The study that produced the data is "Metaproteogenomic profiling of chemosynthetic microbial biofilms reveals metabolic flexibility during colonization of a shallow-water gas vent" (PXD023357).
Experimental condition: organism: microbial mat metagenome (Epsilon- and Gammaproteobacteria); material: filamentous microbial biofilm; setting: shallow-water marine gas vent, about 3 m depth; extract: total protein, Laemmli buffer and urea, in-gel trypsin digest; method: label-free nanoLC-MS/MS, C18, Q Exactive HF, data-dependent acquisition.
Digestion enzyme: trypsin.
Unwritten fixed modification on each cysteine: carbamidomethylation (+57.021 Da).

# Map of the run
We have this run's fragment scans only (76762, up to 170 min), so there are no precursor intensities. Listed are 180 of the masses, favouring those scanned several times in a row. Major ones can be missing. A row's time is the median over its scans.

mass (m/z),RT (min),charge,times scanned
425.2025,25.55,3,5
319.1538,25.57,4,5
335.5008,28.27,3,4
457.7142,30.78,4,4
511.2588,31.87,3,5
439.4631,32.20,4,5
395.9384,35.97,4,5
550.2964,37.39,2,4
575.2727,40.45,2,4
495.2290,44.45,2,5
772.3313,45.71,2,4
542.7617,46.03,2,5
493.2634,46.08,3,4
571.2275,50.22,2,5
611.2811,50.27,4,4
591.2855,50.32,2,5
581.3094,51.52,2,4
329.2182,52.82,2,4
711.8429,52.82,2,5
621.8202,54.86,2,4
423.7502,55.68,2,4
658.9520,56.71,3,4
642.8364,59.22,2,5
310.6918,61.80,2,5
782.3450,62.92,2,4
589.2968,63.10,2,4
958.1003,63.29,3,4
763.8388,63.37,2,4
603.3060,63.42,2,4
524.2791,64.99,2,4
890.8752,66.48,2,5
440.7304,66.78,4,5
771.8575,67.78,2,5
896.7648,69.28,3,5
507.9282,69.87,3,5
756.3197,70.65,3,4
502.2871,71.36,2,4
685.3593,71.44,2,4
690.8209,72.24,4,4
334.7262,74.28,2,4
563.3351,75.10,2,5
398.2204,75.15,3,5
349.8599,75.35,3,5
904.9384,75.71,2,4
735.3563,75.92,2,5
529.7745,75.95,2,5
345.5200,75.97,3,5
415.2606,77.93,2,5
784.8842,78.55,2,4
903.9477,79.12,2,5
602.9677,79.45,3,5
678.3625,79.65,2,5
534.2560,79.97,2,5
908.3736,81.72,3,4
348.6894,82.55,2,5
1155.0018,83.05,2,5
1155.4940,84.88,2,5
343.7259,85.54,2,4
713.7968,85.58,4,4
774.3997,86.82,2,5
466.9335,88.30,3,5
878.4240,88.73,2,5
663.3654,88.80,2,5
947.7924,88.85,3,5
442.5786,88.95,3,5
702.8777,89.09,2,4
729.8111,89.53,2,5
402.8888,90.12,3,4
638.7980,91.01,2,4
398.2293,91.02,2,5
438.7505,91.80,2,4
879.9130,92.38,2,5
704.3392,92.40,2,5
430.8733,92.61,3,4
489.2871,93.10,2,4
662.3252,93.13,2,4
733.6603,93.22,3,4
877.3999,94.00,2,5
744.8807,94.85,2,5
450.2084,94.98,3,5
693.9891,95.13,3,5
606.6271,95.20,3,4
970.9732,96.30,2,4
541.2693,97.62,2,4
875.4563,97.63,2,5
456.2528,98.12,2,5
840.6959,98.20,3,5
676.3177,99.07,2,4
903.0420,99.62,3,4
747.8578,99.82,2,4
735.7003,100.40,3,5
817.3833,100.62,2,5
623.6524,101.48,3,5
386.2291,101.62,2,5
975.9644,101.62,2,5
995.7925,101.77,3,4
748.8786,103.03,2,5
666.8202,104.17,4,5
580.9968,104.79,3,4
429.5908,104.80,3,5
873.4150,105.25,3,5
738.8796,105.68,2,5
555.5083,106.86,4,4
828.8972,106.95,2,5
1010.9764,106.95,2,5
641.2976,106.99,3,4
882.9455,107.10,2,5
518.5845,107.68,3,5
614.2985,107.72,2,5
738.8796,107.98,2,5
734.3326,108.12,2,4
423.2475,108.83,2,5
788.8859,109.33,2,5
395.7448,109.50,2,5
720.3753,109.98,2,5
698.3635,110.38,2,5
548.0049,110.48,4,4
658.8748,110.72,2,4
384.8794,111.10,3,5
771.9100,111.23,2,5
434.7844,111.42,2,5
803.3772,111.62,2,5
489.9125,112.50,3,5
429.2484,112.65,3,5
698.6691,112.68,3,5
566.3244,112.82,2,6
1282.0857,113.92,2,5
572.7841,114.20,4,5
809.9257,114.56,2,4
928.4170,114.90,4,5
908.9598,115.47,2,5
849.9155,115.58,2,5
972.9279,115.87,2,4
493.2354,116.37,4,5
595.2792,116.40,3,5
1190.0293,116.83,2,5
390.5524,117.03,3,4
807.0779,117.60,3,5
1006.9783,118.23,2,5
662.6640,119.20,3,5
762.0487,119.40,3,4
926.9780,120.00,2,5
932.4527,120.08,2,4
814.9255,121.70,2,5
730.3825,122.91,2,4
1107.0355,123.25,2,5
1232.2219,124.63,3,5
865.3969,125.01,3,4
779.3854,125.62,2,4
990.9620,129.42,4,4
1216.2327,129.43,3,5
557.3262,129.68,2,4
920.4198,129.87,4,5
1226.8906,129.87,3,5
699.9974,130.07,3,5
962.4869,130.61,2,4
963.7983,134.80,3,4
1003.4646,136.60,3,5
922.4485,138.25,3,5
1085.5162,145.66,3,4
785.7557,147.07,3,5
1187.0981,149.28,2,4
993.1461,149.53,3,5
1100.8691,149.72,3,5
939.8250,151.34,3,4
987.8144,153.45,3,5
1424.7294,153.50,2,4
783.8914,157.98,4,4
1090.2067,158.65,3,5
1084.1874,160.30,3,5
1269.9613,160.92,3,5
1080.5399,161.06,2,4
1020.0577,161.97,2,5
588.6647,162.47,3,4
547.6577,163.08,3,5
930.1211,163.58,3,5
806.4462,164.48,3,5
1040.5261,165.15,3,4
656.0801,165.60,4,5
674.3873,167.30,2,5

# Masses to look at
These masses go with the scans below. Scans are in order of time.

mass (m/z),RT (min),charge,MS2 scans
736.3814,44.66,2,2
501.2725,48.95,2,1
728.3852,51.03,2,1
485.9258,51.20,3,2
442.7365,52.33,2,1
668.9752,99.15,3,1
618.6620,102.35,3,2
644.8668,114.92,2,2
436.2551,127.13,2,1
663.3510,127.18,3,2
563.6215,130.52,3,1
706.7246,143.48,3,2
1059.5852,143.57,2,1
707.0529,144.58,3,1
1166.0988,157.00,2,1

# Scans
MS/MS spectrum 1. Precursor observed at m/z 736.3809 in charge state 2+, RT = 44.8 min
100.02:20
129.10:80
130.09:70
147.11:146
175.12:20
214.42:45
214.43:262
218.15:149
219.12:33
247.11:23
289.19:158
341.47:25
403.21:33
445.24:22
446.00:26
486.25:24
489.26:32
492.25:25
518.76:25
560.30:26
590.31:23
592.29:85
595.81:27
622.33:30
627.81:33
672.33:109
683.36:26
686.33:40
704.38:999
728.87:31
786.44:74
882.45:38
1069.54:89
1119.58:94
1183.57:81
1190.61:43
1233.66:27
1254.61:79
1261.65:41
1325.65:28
Annotated peaks:
mz,ion
147.11,y1
218.15,y2
289.19,y3
489.26,y5
590.31,y6
786.44,y8
1069.54,y11
247.11,b2
403.21,b3
686.33,b6
882.45,b8
492.25,b9++
1183.57,b11
592.29,b11++
1254.61,b12
627.81,b12++
1325.65,b13
129.10,y1-H2O
130.09,y1-NH3
622.33,b6-CH4SO
518.76,b10-H2O++
1119.58,b11-CH4SO
1190.61,b12-CH4SO
1261.65,b13-CH4SO
219.12,a2
704.38,p-CH4SO++
Likeliest peptide: VM(+15.99)RPGEPVTAEAAK
Conf.: 0.99
Runners-up: n/a

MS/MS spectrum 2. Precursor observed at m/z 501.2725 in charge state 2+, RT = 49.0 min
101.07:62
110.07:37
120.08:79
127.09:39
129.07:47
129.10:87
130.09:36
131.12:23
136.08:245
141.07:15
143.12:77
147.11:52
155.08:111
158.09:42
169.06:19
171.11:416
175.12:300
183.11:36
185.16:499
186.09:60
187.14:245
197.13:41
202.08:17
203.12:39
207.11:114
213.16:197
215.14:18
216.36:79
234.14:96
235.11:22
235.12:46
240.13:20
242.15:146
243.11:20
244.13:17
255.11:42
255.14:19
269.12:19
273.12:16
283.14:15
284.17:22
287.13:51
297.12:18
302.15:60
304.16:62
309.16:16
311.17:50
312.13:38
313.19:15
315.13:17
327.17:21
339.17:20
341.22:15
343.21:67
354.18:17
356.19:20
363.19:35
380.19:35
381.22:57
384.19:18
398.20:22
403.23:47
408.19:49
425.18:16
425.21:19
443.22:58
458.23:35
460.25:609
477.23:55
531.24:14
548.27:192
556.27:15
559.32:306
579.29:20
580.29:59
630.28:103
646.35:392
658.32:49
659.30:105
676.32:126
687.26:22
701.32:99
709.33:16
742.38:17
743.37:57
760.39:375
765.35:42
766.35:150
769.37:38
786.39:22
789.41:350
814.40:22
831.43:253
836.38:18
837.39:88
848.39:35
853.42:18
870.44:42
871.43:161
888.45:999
Annotated peaks:
mz,ion
175.12,y1
304.16,y2
403.23,y3
460.25,y4
559.32,y5
646.35,y6
760.39,y7
831.43,y8
888.45,y9
171.11,b2
242.15,b3
356.19,b4
443.22,b5
158.09,y1-NH3
287.13,y2-NH3
742.38,y7-H2O
743.37,y7-NH3
814.40,y8-NH3
870.44,y9-H2O
871.43,y9-NH3
339.17,b4-NH3
425.21,b5-H2O
143.12,a2
101.07,internal GA-CO
129.07,internal GA
186.09,internal AN
202.08,internal NS
243.11,internal GAN
244.13,internal SVG
255.11,internal ANS-H2O
273.12,internal ANS
Likeliest peptide: IGANSVGVER
Conf.: 0.99
Runners-up: n/a

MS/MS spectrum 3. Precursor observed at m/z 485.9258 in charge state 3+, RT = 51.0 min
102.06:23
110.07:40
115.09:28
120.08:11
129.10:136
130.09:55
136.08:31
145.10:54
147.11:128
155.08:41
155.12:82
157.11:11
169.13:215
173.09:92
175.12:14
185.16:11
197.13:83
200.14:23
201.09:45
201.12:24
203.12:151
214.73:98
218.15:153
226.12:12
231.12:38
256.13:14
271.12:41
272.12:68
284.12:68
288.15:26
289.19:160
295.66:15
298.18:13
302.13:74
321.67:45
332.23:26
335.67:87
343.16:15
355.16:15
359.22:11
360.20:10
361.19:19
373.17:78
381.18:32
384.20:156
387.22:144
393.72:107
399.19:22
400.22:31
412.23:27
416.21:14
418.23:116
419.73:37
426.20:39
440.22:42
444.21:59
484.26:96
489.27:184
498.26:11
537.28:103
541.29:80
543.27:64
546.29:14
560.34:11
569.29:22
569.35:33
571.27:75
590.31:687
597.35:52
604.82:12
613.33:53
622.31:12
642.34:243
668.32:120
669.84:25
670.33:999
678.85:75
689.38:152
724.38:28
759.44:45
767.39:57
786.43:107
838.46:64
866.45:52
Relative to scan 1, the neutral mass is about 15.99 Da lighter. The peaks in common include that scan's y1, y2, y3, y5, y6 and y8. Shifted by that mass: that scan's b2 to 231.12, b3 to 387.22, b6 to 670.33, b8 to 866.45.
Annotated peaks:
mz,ion
147.11,y1
218.15,y2
289.19,y3
145.10,y3++
418.23,y4
489.27,y5
590.31,y6
295.66,y6++
689.38,y7
786.43,y8
393.72,y8++
613.33,y12++
678.85,y13++
231.12,b2
387.22,b3
541.29,b5
670.33,b6
335.67,b6++
767.39,b7
384.20,b7++
866.45,b8
129.10,y1-H2O
130.09,y1-NH3
200.14,y2-H2O
201.12,y2-NH3
400.22,y4-H2O
604.82,y12-NH3++
669.84,y13-H2O++
203.12,a2
359.22,a3
642.34,a6
838.46,a8
155.08,internal PG
169.13,internal PV-CO
173.09,internal TA
197.13,internal PV
201.09,internal AE
272.12,internal AEA
284.12,internal PGE
288.15,internal MR
298.18,internal PVT
302.13,internal TAE
343.16,internal AEAA
373.17,internal TAEA
381.18,internal PGEP
440.22,internal RPGE
498.26,internal PVTAE
569.29,internal PVTAEA
102.06,immonium E
Likeliest peptide: VMRPGEPVTAEAAK
Conf.: 0.99
Runners-up: n/a

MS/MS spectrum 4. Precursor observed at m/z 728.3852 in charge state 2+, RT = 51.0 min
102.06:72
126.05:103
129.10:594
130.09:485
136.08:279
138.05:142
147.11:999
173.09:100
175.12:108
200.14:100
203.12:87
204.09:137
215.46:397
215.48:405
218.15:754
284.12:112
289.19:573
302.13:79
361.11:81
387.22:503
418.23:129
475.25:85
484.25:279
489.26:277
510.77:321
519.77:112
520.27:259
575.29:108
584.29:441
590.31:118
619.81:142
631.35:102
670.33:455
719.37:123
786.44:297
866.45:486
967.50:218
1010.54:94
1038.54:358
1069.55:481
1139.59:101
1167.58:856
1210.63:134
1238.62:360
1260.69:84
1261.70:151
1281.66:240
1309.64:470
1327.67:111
The same neutral mass as scan 3, in a different charge state and at about the same time. Shared peaks include scan 3's b8, y1, y2, y3, y4, y5, y6 and y8.
Annotated peaks:
mz,ion
147.11,y1
218.15,y2
289.19,y3
418.23,y4
489.26,y5
590.31,y6
786.44,y8
1069.55,y11
387.22,b3
670.33,b6
866.45,b8
967.50,b9
484.25,b9++
1038.54,b10
519.77,b10++
1167.58,b11
584.29,b11++
1238.62,b12
619.81,b12++
1309.64,b13
129.10,y1-H2O
130.09,y1-NH3
200.14,y2-H2O
475.25,b9-H2O++
510.77,b10-H2O++
575.29,b11-H2O++
203.12,a2
1010.54,a10
1139.59,a11
1210.63,a12
1281.66,a13
719.37,p-H2O++
173.09,internal TA
284.12,internal PGE
302.13,internal TAE
102.06,immonium E
Likeliest peptide: VMRPGEPVTAEAAK
Conf.: 0.99
Runners-up: n/a

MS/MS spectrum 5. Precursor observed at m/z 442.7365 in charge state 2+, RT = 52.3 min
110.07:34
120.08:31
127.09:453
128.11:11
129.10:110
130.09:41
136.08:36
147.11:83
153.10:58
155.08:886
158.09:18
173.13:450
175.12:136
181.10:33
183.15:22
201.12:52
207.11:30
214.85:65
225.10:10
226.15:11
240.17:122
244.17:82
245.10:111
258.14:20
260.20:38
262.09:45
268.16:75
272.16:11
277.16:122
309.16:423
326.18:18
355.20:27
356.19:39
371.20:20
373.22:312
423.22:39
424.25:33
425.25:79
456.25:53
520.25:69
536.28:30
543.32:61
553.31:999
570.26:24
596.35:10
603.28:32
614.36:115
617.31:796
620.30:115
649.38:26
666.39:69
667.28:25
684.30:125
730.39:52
Annotated peaks:
mz,ion
175.12,y1
373.22,y3
520.25,y4
617.31,y5
309.16,y5++
730.39,y6
155.08,b2
268.16,b3
158.09,y1-NH3
356.19,y3-NH3
456.25,y4-CH4SO
553.31,y5-CH4SO
277.16,y5-CH4SO++
666.39,y6-CH4SO
127.09,a2
240.17,a3
245.10,internal PM(+15.99)
Likeliest peptide: GPIPM(+15.99)PTR
Conf.: 0.80
Runners-up: other - 0.20

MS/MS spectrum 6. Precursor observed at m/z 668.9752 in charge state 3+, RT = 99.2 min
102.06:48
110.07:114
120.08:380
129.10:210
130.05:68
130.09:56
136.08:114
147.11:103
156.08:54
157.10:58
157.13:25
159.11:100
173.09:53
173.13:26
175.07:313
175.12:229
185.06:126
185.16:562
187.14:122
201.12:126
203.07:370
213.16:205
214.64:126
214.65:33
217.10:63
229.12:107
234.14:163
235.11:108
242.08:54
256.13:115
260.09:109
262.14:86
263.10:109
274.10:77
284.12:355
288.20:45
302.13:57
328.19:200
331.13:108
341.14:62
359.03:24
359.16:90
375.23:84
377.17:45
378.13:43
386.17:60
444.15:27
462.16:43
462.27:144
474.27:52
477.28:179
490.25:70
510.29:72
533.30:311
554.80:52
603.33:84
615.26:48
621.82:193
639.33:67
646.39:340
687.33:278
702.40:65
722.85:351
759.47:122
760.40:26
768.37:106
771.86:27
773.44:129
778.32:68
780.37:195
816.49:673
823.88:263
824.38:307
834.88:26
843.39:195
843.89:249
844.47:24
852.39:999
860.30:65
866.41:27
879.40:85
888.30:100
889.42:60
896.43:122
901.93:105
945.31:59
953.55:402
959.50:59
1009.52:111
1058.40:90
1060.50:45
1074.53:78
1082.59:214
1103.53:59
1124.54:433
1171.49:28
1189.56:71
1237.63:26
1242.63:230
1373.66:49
Annotated peaks:
mz,ion
175.12,y1
288.20,y2
375.23,y3
462.27,y4
533.30,y5
646.39,y6
759.47,y7
816.49,y8
953.55,y9
477.28,y9++
1082.59,y10
1242.63,y11
621.82,y11++
1373.66,y12
687.33,y12++
722.85,y13++
780.37,y14++
823.88,y15++
852.39,y16++
901.93,y17++
203.07,b2
302.13,b3
359.16,b4
771.86,y14-NH3++
843.39,y16-H2O++
185.06,b2-H2O
284.12,b3-H2O
341.14,b4-H2O
175.07,a2
129.10,internal VG-CO
157.10,internal VG
173.13,internal SI-CO
201.12,internal SI
242.08,internal GSD-H2O
260.09,internal GSD
274.10,internal SDA
331.13,internal GSDA
102.06,immonium E
110.07,immonium H
824.38,y15++ iso1
843.89,y16-H2O++ iso1
Likeliest peptide: DSVGSDAMCEHGIIASSIR
Conf.: 0.99
Runners-up: n/a

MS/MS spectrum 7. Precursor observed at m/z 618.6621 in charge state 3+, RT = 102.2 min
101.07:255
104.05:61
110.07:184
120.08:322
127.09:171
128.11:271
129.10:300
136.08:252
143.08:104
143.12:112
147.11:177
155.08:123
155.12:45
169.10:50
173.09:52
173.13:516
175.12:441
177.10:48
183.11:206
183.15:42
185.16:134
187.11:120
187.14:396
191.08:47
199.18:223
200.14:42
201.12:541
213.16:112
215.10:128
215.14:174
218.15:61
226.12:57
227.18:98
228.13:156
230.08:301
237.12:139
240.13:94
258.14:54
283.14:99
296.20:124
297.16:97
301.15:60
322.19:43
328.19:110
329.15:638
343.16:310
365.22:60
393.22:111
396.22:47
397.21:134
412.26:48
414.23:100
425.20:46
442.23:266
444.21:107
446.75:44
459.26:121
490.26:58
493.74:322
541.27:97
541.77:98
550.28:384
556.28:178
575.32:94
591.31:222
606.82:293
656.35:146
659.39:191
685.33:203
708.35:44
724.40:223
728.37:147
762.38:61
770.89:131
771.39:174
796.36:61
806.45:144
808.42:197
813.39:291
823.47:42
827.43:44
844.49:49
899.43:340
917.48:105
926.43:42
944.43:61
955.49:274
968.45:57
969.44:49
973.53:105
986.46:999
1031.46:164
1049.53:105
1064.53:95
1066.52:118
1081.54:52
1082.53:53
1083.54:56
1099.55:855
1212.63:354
Annotated peaks:
mz,ion
175.12,y1
490.26,y4
591.31,y5
728.37,y6
899.43,y8
986.46,y9
493.74,y9++
1099.55,y10
550.28,y10++
1212.63,y11
606.82,y11++
656.35,y12++
770.89,y14++
827.43,y15++
201.12,b2
237.12,y4-NH3++
968.45,y9-H2O
969.44,y9-NH3
1081.54,y10-H2O
1082.53,y10-NH3
541.27,y10-H2O++
541.77,y10-NH3++
762.38,y14-NH3++
183.11,b2-H2O
296.20,b3-H2O
173.13,a2
185.16,internal VI-CO
187.11,internal DV-CO
187.14,internal TI-CO
199.18,internal II-CO
200.14,internal IN-CO
213.16,internal VI
215.10,internal DV
215.14,internal TI
227.18,internal II
228.13,internal IN
230.08,internal ND
240.13,internal ISG-H2O
258.14,internal ISG
328.19,internal DVI
329.15,internal NDV
343.16,internal IND
442.23,internal INDV
444.21,internal TIND
110.07,immonium H
771.39,y14++ iso1
1083.54,y10-NH3 iso1
Likeliest peptide: VTINDVIISGNHTTVDR
Conf.: 0.99
Runners-up: n/a

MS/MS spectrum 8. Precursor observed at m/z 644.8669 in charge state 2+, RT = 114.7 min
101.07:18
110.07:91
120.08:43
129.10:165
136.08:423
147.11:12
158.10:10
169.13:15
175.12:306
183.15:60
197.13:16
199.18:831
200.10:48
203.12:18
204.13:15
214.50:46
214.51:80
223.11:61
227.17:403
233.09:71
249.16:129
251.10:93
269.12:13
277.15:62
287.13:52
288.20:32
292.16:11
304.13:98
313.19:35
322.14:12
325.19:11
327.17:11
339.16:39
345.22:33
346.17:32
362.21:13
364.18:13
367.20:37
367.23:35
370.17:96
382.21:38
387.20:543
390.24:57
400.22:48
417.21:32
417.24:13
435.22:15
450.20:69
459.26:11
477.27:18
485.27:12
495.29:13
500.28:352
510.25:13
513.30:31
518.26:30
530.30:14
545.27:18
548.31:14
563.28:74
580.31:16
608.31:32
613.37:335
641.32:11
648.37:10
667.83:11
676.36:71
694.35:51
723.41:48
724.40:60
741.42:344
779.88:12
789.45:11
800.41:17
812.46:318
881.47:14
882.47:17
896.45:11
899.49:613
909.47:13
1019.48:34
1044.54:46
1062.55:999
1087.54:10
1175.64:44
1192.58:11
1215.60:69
Annotated peaks:
mz,ion
175.12,y1
387.20,y3
500.28,y4
613.37,y5
741.42,y6
812.46,y7
899.49,y8
1062.55,y9
1175.64,y10
227.17,b2
390.24,b3
477.27,b4
548.31,b5
676.36,b6
789.45,b7
370.17,y3-NH3
723.41,y6-H2O
724.40,y6-NH3
362.21,y6-H2O++
881.47,y8-H2O
882.47,y8-NH3
1044.54,y9-H2O
459.26,b4-H2O
530.30,b5-H2O
199.18,a2
648.37,a6
200.10,internal AQ
223.11,internal YS-CO
233.09,internal YS-H2O
249.16,internal LY-CO
251.10,internal YS
269.12,internal SAQ-H2O
277.15,internal LY
287.13,internal SAQ
304.13,internal YSA-H2O
313.19,internal AQI
322.14,internal YSA
346.17,internal LYS-H2O
364.18,internal LYS
400.22,internal SAQI
435.22,internal LYSA
450.20,internal YSAQ
101.07,immonium Q
136.08,immonium Y
Likeliest peptide: LLYSAQIIPDR
Conf.: 0.50
Runners-up: LIYSAQIIPDR - 0.50
I/L variants: identical fragment masses.

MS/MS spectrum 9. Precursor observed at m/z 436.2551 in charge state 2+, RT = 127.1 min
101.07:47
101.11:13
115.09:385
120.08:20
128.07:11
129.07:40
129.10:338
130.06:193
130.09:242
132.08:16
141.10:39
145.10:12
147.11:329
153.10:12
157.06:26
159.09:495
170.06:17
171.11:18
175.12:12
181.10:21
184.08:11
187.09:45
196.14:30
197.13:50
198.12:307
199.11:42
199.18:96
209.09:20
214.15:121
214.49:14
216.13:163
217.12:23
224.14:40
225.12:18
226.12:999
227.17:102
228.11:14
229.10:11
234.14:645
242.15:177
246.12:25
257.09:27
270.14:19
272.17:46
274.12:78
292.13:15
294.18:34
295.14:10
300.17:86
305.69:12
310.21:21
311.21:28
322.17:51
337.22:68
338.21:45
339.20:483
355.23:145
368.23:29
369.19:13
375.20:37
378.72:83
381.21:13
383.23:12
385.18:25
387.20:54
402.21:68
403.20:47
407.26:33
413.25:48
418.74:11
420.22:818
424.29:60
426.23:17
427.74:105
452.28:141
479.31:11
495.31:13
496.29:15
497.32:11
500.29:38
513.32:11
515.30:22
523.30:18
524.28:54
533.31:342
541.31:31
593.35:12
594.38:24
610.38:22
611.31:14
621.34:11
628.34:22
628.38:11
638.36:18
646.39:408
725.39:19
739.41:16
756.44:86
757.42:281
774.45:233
Annotated peaks:
mz,ion
147.11,y1
234.14,y2
420.22,y3
533.31,y4
646.39,y5
774.45,y6
226.12,b2
339.20,b3
452.28,b4
638.36,b5
725.39,b6
129.10,y1-H2O
130.09,y1-NH3
216.13,y2-H2O
217.12,y2-NH3
402.21,y3-H2O
403.20,y3-NH3
515.30,y4-H2O
628.38,y5-H2O
756.44,y6-H2O
757.42,y6-NH3
378.72,y6-H2O++
209.09,b2-NH3
322.17,b3-NH3
621.34,b5-NH3
198.12,a2
311.21,a3
424.29,a4
427.74,p-NH3++
199.18,internal II-CO
214.15,internal QI-CO
227.17,internal II
242.15,internal QI
246.12,internal WS-CO
272.17,internal IW-CO
274.12,internal WS
300.17,internal IW
355.23,internal QII
369.19,internal IWS-H2O
387.20,internal IWS
413.25,internal IIW
500.29,internal IIWS
541.31,internal QIIW
101.07,immonium Q
101.11,immonium K
159.09,immonium W
Likeliest peptide: PQIIWSK
Conf.: 0.99
Runners-up: n/a

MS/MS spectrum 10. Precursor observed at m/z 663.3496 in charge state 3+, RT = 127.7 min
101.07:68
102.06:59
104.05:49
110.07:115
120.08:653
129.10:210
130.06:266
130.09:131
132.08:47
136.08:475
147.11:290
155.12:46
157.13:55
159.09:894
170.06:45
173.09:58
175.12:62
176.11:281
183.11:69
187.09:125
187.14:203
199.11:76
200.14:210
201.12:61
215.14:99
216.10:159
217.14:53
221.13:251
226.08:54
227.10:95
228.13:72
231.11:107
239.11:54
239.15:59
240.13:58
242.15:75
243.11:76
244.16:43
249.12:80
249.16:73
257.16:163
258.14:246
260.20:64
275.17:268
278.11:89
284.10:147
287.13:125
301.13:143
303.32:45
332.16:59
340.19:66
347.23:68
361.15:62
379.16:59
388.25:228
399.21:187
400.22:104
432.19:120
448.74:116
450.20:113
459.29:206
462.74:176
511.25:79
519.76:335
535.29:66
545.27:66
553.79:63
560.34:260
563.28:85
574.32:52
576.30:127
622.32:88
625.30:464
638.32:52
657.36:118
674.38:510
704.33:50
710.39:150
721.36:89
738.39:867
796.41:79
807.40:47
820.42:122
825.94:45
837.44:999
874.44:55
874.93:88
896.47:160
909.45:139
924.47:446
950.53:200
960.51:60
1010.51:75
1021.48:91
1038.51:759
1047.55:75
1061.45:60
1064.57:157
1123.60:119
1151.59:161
Annotated peaks:
mz,ion
147.11,y1
275.17,y2
388.25,y3
459.29,y4
560.34,y5
674.38,y6
837.44,y7
950.53,y8
1064.57,y9
243.11,b2
399.21,b3
625.30,b5
738.39,b6
924.47,b7
462.74,b7++
1038.51,b8
519.76,b8++
1151.59,b9
576.30,b9++
129.10,y1-H2O
130.09,y1-NH3
257.16,y2-H2O
258.14,y2-NH3
657.36,y6-NH3
820.42,y7-NH3
1047.55,y9-NH3
226.08,b2-NH3
721.36,b6-NH3
1021.48,b8-NH3
511.25,b8-NH3++
710.39,a6
896.47,a7
1010.51,a8
1123.60,a9
173.09,internal TA
199.11,internal PE-CO
200.14,internal NI-CO
216.10,internal NT
227.10,internal PE
228.13,internal NI
242.15,internal IQ
278.11,internal YN
287.13,internal NTA
301.13,internal WN
340.19,internal PEL
361.15,internal YNT-H2O
379.16,internal YNT
400.22,internal NTAI
450.20,internal YNTA
101.07,immonium Q
102.06,immonium E
136.08,immonium Y
159.09,immonium W
Likeliest peptide: NQRPELWNIYNTAIQK
Conf.: 0.99
Runners-up: n/a

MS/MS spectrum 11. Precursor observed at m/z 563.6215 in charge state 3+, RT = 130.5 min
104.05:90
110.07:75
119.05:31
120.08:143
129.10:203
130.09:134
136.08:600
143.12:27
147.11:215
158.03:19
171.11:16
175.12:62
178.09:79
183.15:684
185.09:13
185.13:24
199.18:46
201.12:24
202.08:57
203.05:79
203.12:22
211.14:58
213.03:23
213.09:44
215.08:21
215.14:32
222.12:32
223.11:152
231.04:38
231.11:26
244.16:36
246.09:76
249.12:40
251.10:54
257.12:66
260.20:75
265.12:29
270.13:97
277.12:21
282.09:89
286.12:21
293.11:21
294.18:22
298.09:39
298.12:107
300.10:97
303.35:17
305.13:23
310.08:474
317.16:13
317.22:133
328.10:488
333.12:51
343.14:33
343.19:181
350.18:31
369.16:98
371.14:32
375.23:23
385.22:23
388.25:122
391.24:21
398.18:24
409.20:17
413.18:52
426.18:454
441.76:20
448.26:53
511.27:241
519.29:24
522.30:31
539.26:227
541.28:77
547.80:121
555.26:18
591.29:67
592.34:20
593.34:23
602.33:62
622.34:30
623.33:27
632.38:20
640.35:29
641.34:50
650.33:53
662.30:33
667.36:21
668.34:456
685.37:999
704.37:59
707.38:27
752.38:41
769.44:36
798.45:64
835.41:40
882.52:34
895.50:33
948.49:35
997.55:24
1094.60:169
Annotated peaks:
mz,ion
147.11,y1
260.20,y2
391.24,y3
632.38,y5
769.44,y6
385.22,y6++
882.52,y7
441.76,y7++
997.55,y8
1094.60,y9
547.80,y9++
251.10,b2
129.10,y1-H2O
130.09,y1-NH3
223.11,a2
104.05,immonium M
110.07,immonium H
136.08,immonium Y
Likeliest peptide: YSGGMVPDLHQIMLK
Conf.: 0.99
Runners-up: n/a

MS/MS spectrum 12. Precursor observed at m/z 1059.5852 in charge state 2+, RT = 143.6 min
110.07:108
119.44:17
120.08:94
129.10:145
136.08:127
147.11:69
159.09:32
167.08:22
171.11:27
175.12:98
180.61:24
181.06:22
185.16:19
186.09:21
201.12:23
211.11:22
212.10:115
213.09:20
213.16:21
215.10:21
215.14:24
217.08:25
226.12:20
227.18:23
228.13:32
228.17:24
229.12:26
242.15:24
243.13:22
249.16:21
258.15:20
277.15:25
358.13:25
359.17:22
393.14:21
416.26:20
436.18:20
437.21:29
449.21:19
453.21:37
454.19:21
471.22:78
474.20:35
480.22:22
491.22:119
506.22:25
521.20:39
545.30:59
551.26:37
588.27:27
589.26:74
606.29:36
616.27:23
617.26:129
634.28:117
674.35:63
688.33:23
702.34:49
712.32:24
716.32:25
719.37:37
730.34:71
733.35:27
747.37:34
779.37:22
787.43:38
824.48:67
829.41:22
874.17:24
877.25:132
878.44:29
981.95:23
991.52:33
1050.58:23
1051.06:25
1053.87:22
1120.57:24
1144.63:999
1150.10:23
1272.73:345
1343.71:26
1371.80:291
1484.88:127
Annotated peaks:
mz,ion
175.12,y1
416.26,y3
545.30,y4
674.35,y5
787.43,y6
1144.63,y9
1272.73,y10
1371.80,y11
1484.88,y12
824.48,y13++
171.11,b2
242.15,b3
471.22,b5
634.28,b6
747.37,b7
453.21,b5-H2O
454.19,b5-NH3
616.27,b6-H2O
617.26,b6-NH3
730.34,b7-NH3
829.41,b8-NH3
606.29,a6
719.37,a7
1050.58,p-H2O++
1051.06,p-NH3++
185.16,internal IV-CO
186.09,internal AN
213.16,internal IV
215.14,internal IE-CO
227.18,internal II
228.17,internal VK
243.13,internal IE
249.16,internal YI-CO
277.15,internal YI
358.13,internal GAND
393.14,internal NDY
506.22,internal NDYI
120.08,immonium F
136.08,immonium Y
Likeliest peptide: LGANDYIVKPFIIEELQR
Conf.: 0.99
Runners-up: n/a

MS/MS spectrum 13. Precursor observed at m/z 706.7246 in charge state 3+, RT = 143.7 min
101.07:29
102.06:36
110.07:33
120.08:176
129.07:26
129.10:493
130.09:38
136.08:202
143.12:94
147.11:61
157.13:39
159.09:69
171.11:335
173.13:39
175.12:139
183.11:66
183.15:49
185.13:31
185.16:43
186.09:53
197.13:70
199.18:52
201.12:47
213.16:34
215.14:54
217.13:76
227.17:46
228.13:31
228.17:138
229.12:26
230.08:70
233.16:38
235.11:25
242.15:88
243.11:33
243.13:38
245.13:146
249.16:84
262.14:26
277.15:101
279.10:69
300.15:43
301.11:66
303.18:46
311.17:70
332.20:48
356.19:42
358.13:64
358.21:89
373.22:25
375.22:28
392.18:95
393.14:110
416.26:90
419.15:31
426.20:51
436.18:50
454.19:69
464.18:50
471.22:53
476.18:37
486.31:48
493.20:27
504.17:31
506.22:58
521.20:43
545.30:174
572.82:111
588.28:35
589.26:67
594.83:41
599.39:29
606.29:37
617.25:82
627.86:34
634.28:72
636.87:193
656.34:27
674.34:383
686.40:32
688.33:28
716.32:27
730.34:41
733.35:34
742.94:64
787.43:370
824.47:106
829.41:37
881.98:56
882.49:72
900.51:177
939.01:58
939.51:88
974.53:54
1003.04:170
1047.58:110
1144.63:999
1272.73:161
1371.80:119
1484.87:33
The same neutral mass as scan 12, in a different charge state and at about the same time. Recurring here: that scan's y4, y5, y6, y9, y10, y11, y12 and y13++.
Annotated peaks:
mz,ion
175.12,y1
303.18,y2
416.26,y3
545.30,y4
674.34,y5
787.43,y6
900.51,y7
1047.58,y8
1144.63,y9
572.82,y9++
1272.73,y10
636.87,y10++
1371.80,y11
686.40,y11++
1484.87,y12
742.94,y12++
824.47,y13++
881.98,y14++
939.01,y15++
1003.04,y17++
171.11,b2
242.15,b3
356.19,b4
471.22,b5
634.28,b6
974.53,b9
656.34,y5-H2O
882.49,y7-H2O
627.86,y10-H2O++
454.19,b5-NH3
617.25,b6-NH3
730.34,b7-NH3
829.41,b8-NH3
143.12,a2
606.29,a6
129.07,internal GA
185.16,internal IV-CO
186.09,internal AN
199.18,internal II-CO
213.16,internal IV
215.14,internal IE-CO
217.13,internal PF-CO
227.17,internal II
228.17,internal VK
230.08,internal ND
243.11,internal GAN
243.13,internal IE
245.13,internal PF
249.16,internal YI-CO
277.15,internal YI
279.10,internal DY
301.11,internal AND
358.13,internal GAND
358.21,internal PFI
373.22,internal KPF
392.18,internal DYI
393.14,internal NDY
464.18,internal ANDY
486.31,internal KPFI
506.22,internal NDYI
101.07,immonium Q
102.06,immonium E
120.08,immonium F
136.08,immonium Y
939.51,y15++ iso1
Likeliest peptide: LGANDYIVKPFIIEELQR
Conf.: 0.99
Runners-up: n/a

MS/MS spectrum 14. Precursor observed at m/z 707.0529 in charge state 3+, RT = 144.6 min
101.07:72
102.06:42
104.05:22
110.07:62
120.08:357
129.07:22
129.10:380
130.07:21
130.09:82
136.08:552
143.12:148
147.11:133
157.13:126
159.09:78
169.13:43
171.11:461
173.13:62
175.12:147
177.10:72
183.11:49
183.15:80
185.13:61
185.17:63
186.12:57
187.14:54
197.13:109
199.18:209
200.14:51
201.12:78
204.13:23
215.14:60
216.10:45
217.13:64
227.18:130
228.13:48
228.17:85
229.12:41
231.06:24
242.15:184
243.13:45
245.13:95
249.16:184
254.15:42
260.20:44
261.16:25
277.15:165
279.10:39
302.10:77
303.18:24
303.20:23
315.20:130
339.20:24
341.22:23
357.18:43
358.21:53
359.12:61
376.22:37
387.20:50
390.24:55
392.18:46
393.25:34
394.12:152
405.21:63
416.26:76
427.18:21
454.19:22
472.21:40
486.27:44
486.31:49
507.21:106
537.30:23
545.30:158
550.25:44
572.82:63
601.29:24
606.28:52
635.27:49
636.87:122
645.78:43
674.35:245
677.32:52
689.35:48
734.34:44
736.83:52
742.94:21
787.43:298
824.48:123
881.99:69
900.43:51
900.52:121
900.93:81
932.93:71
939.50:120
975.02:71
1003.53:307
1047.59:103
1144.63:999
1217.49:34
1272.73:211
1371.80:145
Compared with scan 12, this peptide measures about 0.98 Da heavier. Shared peaks include that scan's y3, y4, y5, y6, y9, y10, y11 and y13++. Moved by the same mass: that scan's b5 to 472.21, b6 to 635.27.
Annotated peaks:
mz,ion
175.12,y1
303.18,y2
416.26,y3
545.30,y4
674.35,y5
787.43,y6
900.52,y7
1047.59,y8
1144.63,y9
572.82,y9++
1272.73,y10
636.87,y10++
1371.80,y11
742.94,y12++
824.48,y13++
881.99,y14++
939.50,y15++
975.02,y16++
1003.53,y17++
171.11,b2
242.15,b3
357.18,b4
472.21,b5
635.27,b6
454.19,b5-H2O
143.12,a2
129.07,internal GA
199.18,internal II-CO
215.14,internal IE-CO
217.13,internal PF-CO
227.18,internal II
228.17,internal VK
231.06,internal N(+0.98)D
243.13,internal IE
245.13,internal PF
249.16,internal YI-CO
261.16,internal FI
277.15,internal YI
279.10,internal DY
302.10,internal AN(+0.98)D
358.21,internal PFI
359.12,internal GAN(+0.98)D
376.22,internal YIV
392.18,internal DYI
394.12,internal N(+0.98)DY
486.31,internal KPFI
507.21,internal N(+0.98)DYI
101.07,immonium Q
102.06,immonium E
120.08,immonium F
136.08,immonium Y
Likeliest peptide: LGAN(+0.98)DYIVKPFIIEELQR
Conf.: 0.99
Runners-up: n/a

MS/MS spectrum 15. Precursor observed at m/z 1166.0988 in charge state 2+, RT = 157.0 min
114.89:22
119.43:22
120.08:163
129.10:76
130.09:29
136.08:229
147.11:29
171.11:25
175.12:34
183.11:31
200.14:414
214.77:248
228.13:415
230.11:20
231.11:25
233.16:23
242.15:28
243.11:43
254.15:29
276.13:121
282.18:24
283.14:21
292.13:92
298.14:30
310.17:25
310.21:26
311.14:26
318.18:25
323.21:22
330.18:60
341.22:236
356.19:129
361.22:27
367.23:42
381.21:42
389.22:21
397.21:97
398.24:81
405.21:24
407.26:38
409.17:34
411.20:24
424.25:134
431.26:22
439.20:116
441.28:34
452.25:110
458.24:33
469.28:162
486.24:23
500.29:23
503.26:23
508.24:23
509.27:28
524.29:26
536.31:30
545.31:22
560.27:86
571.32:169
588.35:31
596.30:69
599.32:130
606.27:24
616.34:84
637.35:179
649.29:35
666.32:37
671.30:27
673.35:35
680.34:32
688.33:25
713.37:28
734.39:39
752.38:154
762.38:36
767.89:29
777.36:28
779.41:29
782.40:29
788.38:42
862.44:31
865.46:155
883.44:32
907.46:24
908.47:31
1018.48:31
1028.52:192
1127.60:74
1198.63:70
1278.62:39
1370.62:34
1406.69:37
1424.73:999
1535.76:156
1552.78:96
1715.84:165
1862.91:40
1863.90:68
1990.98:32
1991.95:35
Annotated peaks:
mz,ion
147.11,y1
407.26,y3
536.31,y4
637.35,y5
752.38,y6
865.46,y7
1028.52,y8
1127.60,y9
1198.63,y10
1424.73,y12
1552.78,y13
1715.84,y14
1862.91,y15
1990.98,y17
228.13,b2
341.22,b3
398.24,b4
469.28,b5
616.34,b6
779.41,b7
907.46,b8
129.10,y1-H2O
130.09,y1-NH3
1535.76,y13-NH3
767.89,y13-H2O++
323.21,b3-H2O
381.21,b4-NH3
452.25,b5-NH3
599.32,b6-NH3
762.38,b7-NH3
200.14,a2
441.28,a5
588.35,a6
171.11,internal IG
242.15,internal IGA
276.13,internal GAF
283.14,internal FY-CO
292.13,internal YQ
298.14,internal PEA
311.14,internal FY
389.22,internal IGAF
397.21,internal PEAV
439.20,internal FYQ
560.27,internal PEAVY
673.35,internal PEAVYI
120.08,immonium F
136.08,immonium Y
1863.90,y15 iso1
Likeliest peptide: NLIGAFYQPEAVYIDTEFLK
Conf.: 0.99
Runners-up: n/a

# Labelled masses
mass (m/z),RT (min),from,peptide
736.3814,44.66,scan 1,VM(+15.99)RPGEPVTAEAAK
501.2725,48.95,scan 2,IGANSVGVER
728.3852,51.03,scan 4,VMRPGEPVTAEAAK
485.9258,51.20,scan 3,VMRPGEPVTAEAAK
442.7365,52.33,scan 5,GPIPM(+15.99)PTR (uncertain)
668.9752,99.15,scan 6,DSVGSDAMCEHGIIASSIR
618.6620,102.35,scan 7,VTINDVIISGNHTTVDR
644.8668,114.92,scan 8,LLYSAQIIPDR (I or L uncertain)
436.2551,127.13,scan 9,PQIIWSK
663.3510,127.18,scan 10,NQRPELWNIYNTAIQK
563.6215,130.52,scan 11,YSGGMVPDLHQIMLK
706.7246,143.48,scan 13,LGANDYIVKPFIIEELQR
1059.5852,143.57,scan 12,LGANDYIVKPFIIEELQR
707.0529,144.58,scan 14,LGAN(+0.98)DYIVKPFIIEELQR
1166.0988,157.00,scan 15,NLIGAFYQPEAVYIDTEFLK